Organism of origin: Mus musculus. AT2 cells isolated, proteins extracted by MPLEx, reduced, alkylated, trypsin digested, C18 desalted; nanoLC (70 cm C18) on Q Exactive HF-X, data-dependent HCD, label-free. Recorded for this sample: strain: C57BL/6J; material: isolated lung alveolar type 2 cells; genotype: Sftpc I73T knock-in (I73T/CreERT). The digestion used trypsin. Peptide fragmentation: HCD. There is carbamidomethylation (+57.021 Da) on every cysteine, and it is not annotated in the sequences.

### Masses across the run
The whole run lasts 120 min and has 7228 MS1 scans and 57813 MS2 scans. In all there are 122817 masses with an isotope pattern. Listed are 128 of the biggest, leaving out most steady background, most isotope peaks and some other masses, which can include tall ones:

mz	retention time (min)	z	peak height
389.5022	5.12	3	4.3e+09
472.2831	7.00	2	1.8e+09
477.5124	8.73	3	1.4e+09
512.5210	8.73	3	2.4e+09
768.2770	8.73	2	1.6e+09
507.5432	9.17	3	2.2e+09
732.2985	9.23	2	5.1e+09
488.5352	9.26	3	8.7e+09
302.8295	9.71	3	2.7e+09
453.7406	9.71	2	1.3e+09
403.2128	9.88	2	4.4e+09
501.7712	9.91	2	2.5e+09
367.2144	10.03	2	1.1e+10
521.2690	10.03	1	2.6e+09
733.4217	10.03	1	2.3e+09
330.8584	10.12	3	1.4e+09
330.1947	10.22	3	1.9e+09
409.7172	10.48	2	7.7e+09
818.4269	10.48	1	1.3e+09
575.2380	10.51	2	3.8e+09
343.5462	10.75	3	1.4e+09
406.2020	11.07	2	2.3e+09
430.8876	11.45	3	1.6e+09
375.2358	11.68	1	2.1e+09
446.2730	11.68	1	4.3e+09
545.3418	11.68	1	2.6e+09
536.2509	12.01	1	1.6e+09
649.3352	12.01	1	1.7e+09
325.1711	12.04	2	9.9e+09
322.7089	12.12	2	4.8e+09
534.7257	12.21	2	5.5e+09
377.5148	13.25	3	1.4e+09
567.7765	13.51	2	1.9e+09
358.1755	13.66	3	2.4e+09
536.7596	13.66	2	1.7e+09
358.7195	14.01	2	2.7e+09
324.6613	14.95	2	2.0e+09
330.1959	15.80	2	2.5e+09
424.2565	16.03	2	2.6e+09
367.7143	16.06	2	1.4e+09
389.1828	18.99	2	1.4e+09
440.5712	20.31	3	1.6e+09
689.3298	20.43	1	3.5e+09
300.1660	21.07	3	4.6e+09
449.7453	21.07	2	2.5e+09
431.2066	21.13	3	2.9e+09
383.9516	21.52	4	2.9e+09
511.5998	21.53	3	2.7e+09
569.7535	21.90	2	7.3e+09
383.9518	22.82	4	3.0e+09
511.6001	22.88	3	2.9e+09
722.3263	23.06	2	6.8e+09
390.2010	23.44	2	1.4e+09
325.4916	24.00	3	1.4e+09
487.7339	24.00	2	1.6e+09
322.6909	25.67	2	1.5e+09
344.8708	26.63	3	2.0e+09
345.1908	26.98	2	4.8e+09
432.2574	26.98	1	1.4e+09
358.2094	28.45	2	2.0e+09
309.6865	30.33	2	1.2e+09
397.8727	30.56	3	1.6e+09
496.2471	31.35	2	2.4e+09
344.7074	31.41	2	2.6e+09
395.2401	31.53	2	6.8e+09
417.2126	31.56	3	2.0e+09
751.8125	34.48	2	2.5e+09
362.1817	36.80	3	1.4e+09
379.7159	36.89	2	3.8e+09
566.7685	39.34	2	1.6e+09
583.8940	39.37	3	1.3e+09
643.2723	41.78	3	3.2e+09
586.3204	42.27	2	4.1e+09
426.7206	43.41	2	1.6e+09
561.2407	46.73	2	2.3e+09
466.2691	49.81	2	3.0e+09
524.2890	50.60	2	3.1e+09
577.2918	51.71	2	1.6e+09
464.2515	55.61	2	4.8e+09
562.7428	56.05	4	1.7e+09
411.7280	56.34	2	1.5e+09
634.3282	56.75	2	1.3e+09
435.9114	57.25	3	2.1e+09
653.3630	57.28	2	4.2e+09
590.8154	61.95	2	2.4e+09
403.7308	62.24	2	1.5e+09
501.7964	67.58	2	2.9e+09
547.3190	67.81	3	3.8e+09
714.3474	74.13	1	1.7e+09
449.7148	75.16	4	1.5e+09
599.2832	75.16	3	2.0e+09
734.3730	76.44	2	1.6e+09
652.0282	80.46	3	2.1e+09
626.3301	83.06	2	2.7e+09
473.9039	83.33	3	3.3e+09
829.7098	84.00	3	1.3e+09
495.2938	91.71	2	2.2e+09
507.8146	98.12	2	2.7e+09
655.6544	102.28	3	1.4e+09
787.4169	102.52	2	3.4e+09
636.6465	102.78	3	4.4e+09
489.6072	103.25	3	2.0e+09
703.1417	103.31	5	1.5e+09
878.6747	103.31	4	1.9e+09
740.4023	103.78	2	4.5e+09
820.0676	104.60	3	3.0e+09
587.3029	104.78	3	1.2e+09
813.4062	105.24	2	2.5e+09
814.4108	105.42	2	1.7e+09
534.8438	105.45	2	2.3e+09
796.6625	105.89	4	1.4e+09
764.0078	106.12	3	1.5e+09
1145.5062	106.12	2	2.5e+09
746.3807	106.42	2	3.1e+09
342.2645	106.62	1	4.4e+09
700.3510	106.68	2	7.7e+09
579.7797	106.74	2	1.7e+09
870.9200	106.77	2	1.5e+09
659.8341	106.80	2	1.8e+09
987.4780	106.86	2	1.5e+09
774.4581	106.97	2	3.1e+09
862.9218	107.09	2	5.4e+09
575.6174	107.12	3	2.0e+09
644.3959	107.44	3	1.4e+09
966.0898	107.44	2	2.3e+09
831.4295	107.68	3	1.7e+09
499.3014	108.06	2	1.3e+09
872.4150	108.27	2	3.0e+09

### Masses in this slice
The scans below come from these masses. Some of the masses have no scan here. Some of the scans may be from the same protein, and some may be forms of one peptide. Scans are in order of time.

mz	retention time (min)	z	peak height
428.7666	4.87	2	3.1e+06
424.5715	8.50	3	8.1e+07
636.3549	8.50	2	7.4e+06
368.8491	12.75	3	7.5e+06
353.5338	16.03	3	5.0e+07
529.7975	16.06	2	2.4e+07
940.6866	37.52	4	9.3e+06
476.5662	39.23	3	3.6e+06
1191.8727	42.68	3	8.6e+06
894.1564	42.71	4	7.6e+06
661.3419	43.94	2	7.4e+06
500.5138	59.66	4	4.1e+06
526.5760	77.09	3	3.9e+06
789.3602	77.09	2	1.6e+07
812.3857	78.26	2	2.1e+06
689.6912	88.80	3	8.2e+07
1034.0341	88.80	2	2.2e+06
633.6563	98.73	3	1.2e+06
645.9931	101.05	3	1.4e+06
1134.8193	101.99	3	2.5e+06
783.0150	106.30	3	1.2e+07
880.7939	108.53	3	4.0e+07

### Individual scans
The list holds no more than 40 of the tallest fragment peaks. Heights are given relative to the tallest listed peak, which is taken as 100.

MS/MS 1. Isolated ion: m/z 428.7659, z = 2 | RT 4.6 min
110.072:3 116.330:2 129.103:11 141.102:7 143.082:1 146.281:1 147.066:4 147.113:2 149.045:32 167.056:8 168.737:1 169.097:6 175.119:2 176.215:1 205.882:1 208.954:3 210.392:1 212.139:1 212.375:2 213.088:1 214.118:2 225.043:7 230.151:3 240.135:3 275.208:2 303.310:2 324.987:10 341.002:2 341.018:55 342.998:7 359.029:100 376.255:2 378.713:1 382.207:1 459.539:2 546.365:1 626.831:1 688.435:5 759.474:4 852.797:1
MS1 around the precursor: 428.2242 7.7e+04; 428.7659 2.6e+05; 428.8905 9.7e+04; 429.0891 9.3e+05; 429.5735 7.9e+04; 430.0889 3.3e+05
What each peak is:
129.10 → y(1)-H2O
141.10 → a(2)
147.11 → y(1)
169.10 → b(2)
212.14 → a(3)
240.14 → b(3)
275.21 → y(2)
376.26 → y(3)
382.21 → b(5)
546.37 → y(5)
688.44 → y(7)
759.47 → y(8)
ID: PAAAAVTKK (confidence 0.90)

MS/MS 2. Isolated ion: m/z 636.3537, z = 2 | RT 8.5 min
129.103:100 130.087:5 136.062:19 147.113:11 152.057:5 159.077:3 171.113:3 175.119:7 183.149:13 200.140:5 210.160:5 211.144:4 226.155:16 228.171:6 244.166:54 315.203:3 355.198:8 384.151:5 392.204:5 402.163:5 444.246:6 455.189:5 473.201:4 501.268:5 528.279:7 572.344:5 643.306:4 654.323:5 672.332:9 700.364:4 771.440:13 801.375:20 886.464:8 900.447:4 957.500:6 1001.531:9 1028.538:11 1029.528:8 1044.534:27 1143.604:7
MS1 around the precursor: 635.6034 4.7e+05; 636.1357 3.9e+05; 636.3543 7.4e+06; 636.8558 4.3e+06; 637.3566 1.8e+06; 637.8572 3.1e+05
What each peak is:
129.10 → y(1)-H2O
130.09 → y(1)-NH3
147.11 → y(1)
159.08 → int(SA)
200.14 → int(AK)
210.16 → b(2)-H2O
211.14 → b(2)-NH3
226.16 → y(2)-H2O
228.17 → b(2)
244.17 → y(2)
315.20 → b(3)
355.20 → y(3)-H2O
444.25 → y(4)
501.27 → b(5)
572.34 → y(5)
700.36 → b(8)
771.44 → y(8)
886.46 → y(9)
957.50 → y(10)
1028.54 → b(11)
1044.53 → y(11)
1143.60 → y(12)
ID: KVSADGAAKAEPK (confidence 0.99)

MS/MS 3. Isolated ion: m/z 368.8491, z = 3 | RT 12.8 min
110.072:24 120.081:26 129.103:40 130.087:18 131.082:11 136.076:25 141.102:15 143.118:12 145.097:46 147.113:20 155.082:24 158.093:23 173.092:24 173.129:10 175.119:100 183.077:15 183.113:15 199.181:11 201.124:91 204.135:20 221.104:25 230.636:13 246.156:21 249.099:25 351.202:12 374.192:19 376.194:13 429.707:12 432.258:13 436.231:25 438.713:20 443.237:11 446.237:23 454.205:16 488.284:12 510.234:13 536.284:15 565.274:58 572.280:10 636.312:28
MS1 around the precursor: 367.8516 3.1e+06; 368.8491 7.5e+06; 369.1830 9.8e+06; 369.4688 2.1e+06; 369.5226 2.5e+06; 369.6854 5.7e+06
What each peak is:
158.09 → y(1)-NH3
175.12 → y(1)
201.12 → a(2)
230.64 → y(3)++
374.19 → y(6)++
429.71 → y(7)-H2O++
438.71 → y(7)++
443.24 → y(3)-NH3
572.28 → y(4)-NH3
ID: DLESAEERR (confidence 0.99)

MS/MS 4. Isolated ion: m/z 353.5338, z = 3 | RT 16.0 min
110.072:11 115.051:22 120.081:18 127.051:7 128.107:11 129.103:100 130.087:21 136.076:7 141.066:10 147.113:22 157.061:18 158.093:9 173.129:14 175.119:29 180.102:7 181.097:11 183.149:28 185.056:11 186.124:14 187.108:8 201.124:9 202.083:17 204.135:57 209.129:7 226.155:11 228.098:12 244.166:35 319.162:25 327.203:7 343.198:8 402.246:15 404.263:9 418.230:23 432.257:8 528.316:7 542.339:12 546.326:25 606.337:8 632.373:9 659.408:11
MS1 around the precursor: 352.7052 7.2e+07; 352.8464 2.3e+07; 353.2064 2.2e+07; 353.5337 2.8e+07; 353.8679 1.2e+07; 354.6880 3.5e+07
What each peak is:
129.10 → y(1)-H2O
130.09 → y(1)-NH3
147.11 → y(1)
185.06 → b(2)-NH3
186.12 → y(2)-H2O
187.11 → y(2)-NH3
202.08 → b(2)
204.14 → y(2)
319.16 → y(3)
343.20 → int(KVD)
418.23 → y(4)
528.32 → y(5)-H2O
546.33 → y(5)
659.41 → y(6)
ID: SNTPIKVDGK (confidence 0.99)

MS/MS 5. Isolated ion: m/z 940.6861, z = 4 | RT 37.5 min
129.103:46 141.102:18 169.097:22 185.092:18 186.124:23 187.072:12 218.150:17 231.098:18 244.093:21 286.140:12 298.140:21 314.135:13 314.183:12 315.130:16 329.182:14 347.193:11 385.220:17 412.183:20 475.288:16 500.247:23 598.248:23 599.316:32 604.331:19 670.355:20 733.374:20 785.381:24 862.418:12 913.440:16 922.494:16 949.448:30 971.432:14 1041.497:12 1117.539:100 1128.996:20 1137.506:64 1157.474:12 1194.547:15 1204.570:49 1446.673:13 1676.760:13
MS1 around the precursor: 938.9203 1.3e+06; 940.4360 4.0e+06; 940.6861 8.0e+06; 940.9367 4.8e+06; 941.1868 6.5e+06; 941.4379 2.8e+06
What each peak is:
129.10 → y(1)-H2O
169.10 → b(2)-NH3
185.09 → int(SP)
186.12 → b(2)
187.07 → int(AD)
218.15 → y(2)
231.10 → int(TE)
244.09 → int(DQ)
286.14 → int(ADV)
298.14 → int(PAE)
314.18 → b(3)
315.13 → int(QAD)
329.18 → y(3)-H2O
347.19 → y(3)
385.22 → b(4)
412.18 → int(PAEN)
475.29 → y(4)
500.25 → b(5)
598.25 → int(PAENGE)
599.32 → b(6)
604.33 → y(5)
670.36 → b(7)
733.37 → y(6)
785.38 → b(8)
862.42 → y(7)
913.44 → b(9)
949.45 → y(8)
1041.50 → b(10)
1117.54 → y(10)
1129.00 → y(21)-NH3++
1137.51 → y(21)++
1204.57 → y(11)
1446.67 → y(13)
1676.76 → y(15)
ID: GKQADVADQQTTELPAENGETENQSPASEEEKEAK selected as M+1 (confidence 0.85)

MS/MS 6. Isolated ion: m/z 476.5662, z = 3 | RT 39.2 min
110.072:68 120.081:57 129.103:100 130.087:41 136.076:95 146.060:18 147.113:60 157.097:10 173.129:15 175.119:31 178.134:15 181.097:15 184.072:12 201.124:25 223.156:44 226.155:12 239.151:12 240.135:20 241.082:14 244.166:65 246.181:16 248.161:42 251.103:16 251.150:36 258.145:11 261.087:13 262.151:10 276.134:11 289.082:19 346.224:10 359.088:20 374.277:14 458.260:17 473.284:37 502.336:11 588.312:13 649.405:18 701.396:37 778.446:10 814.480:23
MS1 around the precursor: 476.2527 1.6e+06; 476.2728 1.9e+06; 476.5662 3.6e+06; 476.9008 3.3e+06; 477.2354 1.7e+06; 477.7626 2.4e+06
What each peak is:
120.08 → immonium F
129.10 → y(1)-H2O
130.09 → y(1)-NH3
136.08 → immonium Y
147.11 → y(1)
246.18 → y(2)
374.28 → y(3)
502.34 → y(4)
649.41 → y(5)
778.45 → y(6)
ID: NDYQEEFQKVK (confidence 0.99)

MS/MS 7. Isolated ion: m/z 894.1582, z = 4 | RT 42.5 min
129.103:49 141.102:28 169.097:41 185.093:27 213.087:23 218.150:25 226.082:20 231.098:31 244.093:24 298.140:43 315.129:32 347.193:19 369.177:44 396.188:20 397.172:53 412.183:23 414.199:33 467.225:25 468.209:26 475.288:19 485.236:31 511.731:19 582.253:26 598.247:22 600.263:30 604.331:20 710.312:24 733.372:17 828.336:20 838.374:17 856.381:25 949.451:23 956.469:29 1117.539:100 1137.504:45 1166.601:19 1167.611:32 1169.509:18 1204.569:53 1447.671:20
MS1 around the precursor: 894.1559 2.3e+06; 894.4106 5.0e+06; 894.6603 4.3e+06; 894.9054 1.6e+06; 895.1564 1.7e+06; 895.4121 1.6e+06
What each peak is:
129.10 → y(1)-H2O
141.10 → int(PA-CO)
169.10 → int(PA)
185.09 → int(SP)
213.09 → int(TE-H2O)
218.15 → y(2)
231.10 → int(TE)
244.09 → int(DQ)
298.14 → int(PAE)
315.13 → b(3)
347.19 → y(3)
396.19 → b(4)-H2O
397.17 → b(4)-NH3
412.18 → int(PAEN)
414.20 → b(4)
467.23 → b(5)-H2O
468.21 → b(5)-NH3
475.29 → y(4)
485.24 → b(5)
582.25 → b(6)-H2O
598.25 → int(PAENGE)
600.26 → b(6)
604.33 → y(5)
710.31 → b(7)-H2O
733.37 → y(6)
838.37 → b(8)-H2O
856.38 → b(8)
949.45 → y(8)
1117.54 → y(10)
1137.50 → y(21)++
1169.51 → b(11)-H2O
1204.57 → y(11)
ID: QADVADQQTTELPAENGETENQSPASEEEKEAK (confidence 0.90)

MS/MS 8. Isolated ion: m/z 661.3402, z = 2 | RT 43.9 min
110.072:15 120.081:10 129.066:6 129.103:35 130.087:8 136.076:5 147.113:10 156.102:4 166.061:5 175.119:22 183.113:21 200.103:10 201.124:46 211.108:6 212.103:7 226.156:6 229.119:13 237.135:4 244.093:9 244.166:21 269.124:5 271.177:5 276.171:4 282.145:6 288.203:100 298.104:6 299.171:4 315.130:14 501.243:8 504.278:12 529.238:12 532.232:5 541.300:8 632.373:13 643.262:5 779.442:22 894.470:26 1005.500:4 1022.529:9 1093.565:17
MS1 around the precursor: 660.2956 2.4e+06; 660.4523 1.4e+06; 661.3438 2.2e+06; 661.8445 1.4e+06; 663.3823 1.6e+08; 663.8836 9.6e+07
What each peak is:
120.08 → immonium F
175.12 → y(1)
201.12 → int(DL-CO)
229.12 → int(DL)
244.09 → int(QD)
271.18 → y(2)-NH3
276.17 → int(FK)
282.15 → b(3)-H2O
288.20 → y(2)
299.17 → int(IGQ)
504.28 → y(4)
632.37 → y(5)
779.44 → y(6)
894.47 → y(7)
1005.50 → y(8)-NH3
1022.53 → y(8)
ID: EIGQDFKTDLR (confidence 0.75)

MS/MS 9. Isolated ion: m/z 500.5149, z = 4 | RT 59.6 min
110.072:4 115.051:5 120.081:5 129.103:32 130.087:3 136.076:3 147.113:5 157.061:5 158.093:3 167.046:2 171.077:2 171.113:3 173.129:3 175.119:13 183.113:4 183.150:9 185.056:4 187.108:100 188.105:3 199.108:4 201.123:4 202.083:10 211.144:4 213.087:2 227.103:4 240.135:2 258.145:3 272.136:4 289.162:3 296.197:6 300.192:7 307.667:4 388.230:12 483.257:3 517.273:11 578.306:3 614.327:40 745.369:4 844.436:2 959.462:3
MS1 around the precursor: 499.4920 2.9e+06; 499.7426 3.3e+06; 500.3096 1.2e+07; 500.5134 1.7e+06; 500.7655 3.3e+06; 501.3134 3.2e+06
What each peak is:
158.09 → y(1)-NH3
175.12 → y(1)
185.06 → b(2)-NH3
202.08 → b(2)
272.14 → y(2)-NH3
289.16 → y(2)
307.67 → y(5)++
388.23 → y(3)
517.27 → y(4)
578.31 → b(11)++
614.33 → y(5)
745.37 → y(6)
844.44 → y(7)
959.46 → y(8)
ID: SNTPIKVDGKDVMPEVNR (confidence 0.99)

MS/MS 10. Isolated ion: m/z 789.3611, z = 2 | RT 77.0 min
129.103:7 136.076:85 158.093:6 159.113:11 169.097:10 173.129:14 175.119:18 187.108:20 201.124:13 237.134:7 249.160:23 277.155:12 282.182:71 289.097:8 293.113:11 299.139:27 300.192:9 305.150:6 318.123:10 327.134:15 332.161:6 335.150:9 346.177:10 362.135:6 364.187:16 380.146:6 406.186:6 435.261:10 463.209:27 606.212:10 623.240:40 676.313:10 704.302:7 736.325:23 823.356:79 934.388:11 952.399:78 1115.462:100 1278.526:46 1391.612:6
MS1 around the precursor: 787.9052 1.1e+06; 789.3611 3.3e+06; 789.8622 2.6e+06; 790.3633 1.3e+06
What each peak is:
136.08 → immonium Y
158.09 → y(1)-NH3
159.11 → a(2)
169.10 → b(2)-H2O
173.13 → int(SL-CO)
175.12 → y(1)
187.11 → b(2)
201.12 → int(SL)
249.16 → int(LY-CO)
277.16 → int(LY)
282.18 → b(3)-H2O
289.10 → int(CGA)
293.11 → int(YE)
299.14 → int(YY-CO)
300.19 → b(3)
318.12 → y(2)-NH3
327.13 → int(YY)
335.15 → y(2)
346.18 → int(SLY-H2O)
362.14 → int(YES-H2O)
364.19 → int(SLY)
380.15 → int(YES)
406.19 → y(3)
463.21 → y(4)
606.21 → y(5)-NH3
623.24 → y(5)
736.33 → y(6)
823.36 → y(7)
934.39 → y(8)-H2O
952.40 → y(8)
1115.46 → y(9)
1278.53 → y(10)
1391.61 → y(11)
ID: VSLYYESLCGACR (confidence 0.99)

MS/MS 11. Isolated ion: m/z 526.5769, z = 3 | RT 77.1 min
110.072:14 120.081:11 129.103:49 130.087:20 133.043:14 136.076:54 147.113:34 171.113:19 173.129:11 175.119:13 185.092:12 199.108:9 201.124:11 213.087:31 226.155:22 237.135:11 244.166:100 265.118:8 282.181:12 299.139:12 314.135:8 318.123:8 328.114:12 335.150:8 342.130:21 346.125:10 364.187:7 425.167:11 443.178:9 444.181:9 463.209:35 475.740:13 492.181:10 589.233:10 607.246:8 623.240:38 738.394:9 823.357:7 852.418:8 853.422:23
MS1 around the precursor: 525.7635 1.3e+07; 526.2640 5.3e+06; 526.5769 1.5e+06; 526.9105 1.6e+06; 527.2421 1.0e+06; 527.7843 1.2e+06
The same neutral mass as scan 10, in a different charge state and at about the same time. Recurring here: scan 10's y(1), y(2), y(4), y(5) and y(7).
What each peak is:
133.04 → immonium C(cam)
136.08 → immonium Y
175.12 → y(1)
282.18 → b(3)-H2O
318.12 → y(2)-NH3
335.15 → y(2)
364.19 → int(SLY)
463.21 → y(4)
623.24 → y(5)
823.36 → y(7)
ID: VSLYYESLCGACR (confidence 0.90)

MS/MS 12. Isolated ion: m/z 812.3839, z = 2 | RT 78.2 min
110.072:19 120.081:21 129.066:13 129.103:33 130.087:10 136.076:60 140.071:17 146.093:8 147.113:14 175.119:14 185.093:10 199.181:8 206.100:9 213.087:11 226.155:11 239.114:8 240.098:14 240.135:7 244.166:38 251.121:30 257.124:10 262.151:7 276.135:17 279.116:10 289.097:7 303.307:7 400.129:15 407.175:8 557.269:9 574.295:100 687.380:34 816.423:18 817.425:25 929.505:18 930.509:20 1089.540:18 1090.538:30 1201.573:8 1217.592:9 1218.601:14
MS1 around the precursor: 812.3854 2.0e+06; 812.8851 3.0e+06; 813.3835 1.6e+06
What each peak is:
120.08 → immonium F
175.12 → y(1)
251.12 → a(2)
262.15 → y(2)
279.12 → b(2)
407.18 → b(3)
557.27 → y(5)-NH3
574.30 → y(5)
687.38 → y(6)
816.42 → y(7)
929.51 → y(8)
930.51 → y(8) 13C
1089.54 → y(9)
1217.59 → y(10)
ID: MFQQCLELPSQSR (confidence 0.99)

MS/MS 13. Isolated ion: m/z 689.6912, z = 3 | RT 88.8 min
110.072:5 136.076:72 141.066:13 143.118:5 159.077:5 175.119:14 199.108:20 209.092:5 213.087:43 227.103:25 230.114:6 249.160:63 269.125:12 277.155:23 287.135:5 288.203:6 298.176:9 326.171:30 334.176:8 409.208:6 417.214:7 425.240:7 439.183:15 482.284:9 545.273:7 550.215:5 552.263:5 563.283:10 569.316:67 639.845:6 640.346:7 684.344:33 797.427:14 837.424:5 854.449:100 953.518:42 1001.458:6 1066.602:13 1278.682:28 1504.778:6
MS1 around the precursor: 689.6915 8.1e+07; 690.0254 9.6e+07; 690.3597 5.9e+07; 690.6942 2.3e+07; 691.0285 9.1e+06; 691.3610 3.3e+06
What each peak is:
110.07 → immonium H
136.08 → immonium Y
141.07 → int(GT-H2O)
159.08 → int(GT)
175.12 → y(1)
199.11 → int(PE-CO)
209.09 → int(PE-H2O)
213.09 → int(PD)
227.10 → int(PE)
230.11 → int(TQ)
249.16 → a(2)
269.13 → int(GTQ-H2O)
277.16 → b(2)
287.14 → int(GTQ)
288.20 → y(2)
326.17 → int(PDI)
334.18 → b(3)
417.21 → b(4)-H2O
425.24 → int(PDIV)
439.18 → int(PEPD)
482.28 → y(4)
545.27 → b(5)-H2O
563.28 → b(5)
569.32 → y(5)
639.85 → y(12)++
640.35 → y(12)++ 13C
684.34 → y(6)
797.43 → y(7)
837.42 → y(8)-NH3
854.45 → y(8)
953.52 → y(9)
1001.46 → b(9)
1066.60 → y(10)
1278.68 → y(12)
1504.78 → y(14)
ID: YLGTQPEPDIVGLDSGHIR (confidence 0.99)

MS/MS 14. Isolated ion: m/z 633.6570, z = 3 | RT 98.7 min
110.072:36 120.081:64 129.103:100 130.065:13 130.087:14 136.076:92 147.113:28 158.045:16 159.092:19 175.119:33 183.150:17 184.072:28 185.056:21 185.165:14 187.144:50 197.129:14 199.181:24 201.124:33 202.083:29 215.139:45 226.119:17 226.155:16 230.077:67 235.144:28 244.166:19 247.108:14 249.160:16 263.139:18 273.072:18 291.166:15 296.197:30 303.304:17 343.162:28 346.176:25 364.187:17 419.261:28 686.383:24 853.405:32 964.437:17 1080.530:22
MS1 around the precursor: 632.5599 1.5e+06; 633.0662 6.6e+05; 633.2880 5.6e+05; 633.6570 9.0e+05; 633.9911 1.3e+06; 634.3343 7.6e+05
What each peak is:
120.08 → immonium F
129.10 → y(1)-H2O
130.09 → y(1)-NH3
136.08 → immonium Y
147.11 → y(1)
202.08 → a(2)
230.08 → b(2)
291.17 → y(3)
343.16 → b(3)
346.18 → int(YVT-H2O)
364.19 → int(YVT)
419.26 → y(4)
853.41 → y(8)
964.44 → y(9)-NH3
1080.53 → y(10)
ID: NDIYVTLVQGDFDKGSK (confidence 0.90)

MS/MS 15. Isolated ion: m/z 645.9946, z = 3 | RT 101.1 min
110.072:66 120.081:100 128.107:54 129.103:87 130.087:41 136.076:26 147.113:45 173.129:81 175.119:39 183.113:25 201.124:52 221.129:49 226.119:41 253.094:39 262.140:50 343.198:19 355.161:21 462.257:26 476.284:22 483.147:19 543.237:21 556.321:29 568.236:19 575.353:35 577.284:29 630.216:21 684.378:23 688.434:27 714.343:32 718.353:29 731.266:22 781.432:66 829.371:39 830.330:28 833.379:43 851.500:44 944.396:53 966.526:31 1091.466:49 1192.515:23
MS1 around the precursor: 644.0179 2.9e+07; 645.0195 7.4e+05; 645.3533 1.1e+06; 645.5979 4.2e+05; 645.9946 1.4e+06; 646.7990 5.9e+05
What each peak is:
110.07 → immonium H
120.08 → immonium F
136.08 → immonium Y
175.12 → y(1)
476.28 → y(4)
483.15 → int(DDHD)
543.24 → b(9)++
575.35 → y(5)
688.43 → y(6)
718.35 → b(6)
833.38 → b(7)
851.50 → y(7)
966.53 → y(8)
ID: DRFAIDDHDYLVSLTR (confidence 0.99)

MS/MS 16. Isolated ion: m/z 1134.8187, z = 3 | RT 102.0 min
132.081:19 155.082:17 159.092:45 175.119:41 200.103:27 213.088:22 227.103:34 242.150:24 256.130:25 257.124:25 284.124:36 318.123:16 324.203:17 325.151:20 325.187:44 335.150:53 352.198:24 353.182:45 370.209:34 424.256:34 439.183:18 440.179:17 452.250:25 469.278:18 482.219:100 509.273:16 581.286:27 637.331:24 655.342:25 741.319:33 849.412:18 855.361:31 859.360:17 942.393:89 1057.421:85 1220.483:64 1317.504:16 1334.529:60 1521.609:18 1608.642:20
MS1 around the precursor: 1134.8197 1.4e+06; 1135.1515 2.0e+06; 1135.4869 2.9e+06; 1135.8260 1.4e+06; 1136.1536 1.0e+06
What each peak is:
155.08 → int(PG)
159.09 → immonium W
175.12 → y(1)
200.10 → b(2)
213.09 → int(PD)
227.10 → int(EP)
242.15 → int(AGL)
256.13 → int(PGT)
257.12 → b(3)
284.12 → int(GEP)
318.12 → y(2)-NH3
335.15 → y(2)
352.20 → b(4)-H2O
353.18 → b(4)-NH3
370.21 → b(4)
439.18 → int(EPDP)
452.25 → b(5)-NH3
469.28 → b(5)
482.22 → y(3)
509.27 → b(6)-NH3
581.29 → y(4)
637.33 → b(7)-H2O
655.34 → b(7)
741.32 → y(5)
849.41 → b(9)-H2O
855.36 → y(6)
942.39 → y(7)
1057.42 → y(8)
1220.48 → y(9)
1317.50 → y(10)-NH3
1334.53 → y(10)
ID: QAGLVGEPDPEGSSPGTSESWNYDSNCVFCR (confidence 0.99)

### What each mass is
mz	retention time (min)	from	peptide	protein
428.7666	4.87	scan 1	PAAAAVTKK	H1-2
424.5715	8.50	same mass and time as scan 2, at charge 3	KVSADGAAKAEPK	Hmgn1
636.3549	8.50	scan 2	KVSADGAAKAEPK	Hmgn1
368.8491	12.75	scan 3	DLESAEERR	Psmd3
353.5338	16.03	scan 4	SNTPIKVDGK	Gpi
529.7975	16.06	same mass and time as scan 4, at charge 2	SNTPIKVDGK	Gpi
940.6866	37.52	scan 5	GKQADVADQQTTELPAENGETENQSPASEEEKEAK selected as M+1	Hmgn1
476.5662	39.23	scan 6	NDYQEEFQKVK	Rnpep
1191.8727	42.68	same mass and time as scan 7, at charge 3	QADVADQQTTELPAENGETENQSPASEEEKEAK	Hmgn1
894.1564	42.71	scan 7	QADVADQQTTELPAENGETENQSPASEEEKEAK	Hmgn1
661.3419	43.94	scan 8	EIGQDFKTDLR (uncertain)	-
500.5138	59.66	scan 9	SNTPIKVDGKDVMPEVNR	Gpi
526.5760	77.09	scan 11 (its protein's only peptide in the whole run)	VSLYYESLCGACR	Ifi30 (rests on one peptide)
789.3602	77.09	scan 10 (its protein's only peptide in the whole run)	VSLYYESLCGACR	Ifi30 (rests on one peptide)
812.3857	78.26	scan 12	MFQQCLELPSQSR	Nckap1
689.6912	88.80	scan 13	YLGTQPEPDIVGLDSGHIR	Tst
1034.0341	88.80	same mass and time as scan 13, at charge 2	YLGTQPEPDIVGLDSGHIR	Tst
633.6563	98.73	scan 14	NDIYVTLVQGDFDKGSK	Dock1
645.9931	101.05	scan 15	DRFAIDDHDYLVSLTR	Pip4k2c
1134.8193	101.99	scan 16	QAGLVGEPDPEGSSPGTSESWNYDSNCVFCR	Hint3
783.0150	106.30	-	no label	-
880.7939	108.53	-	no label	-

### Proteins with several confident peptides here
- Scans 2, 5 and 7: 3 peptides of Non-histone chromosomal protein HMG-14 (Hmgn1, P18608). These scans cover residues 5-17 and 60-94 of its 96 residues.
- Scans 4 and 9: 2 peptides of Glucose-6-phosphate isomerase (Gpi, P06745). These scans cover residues 107-124 of its 558 residues.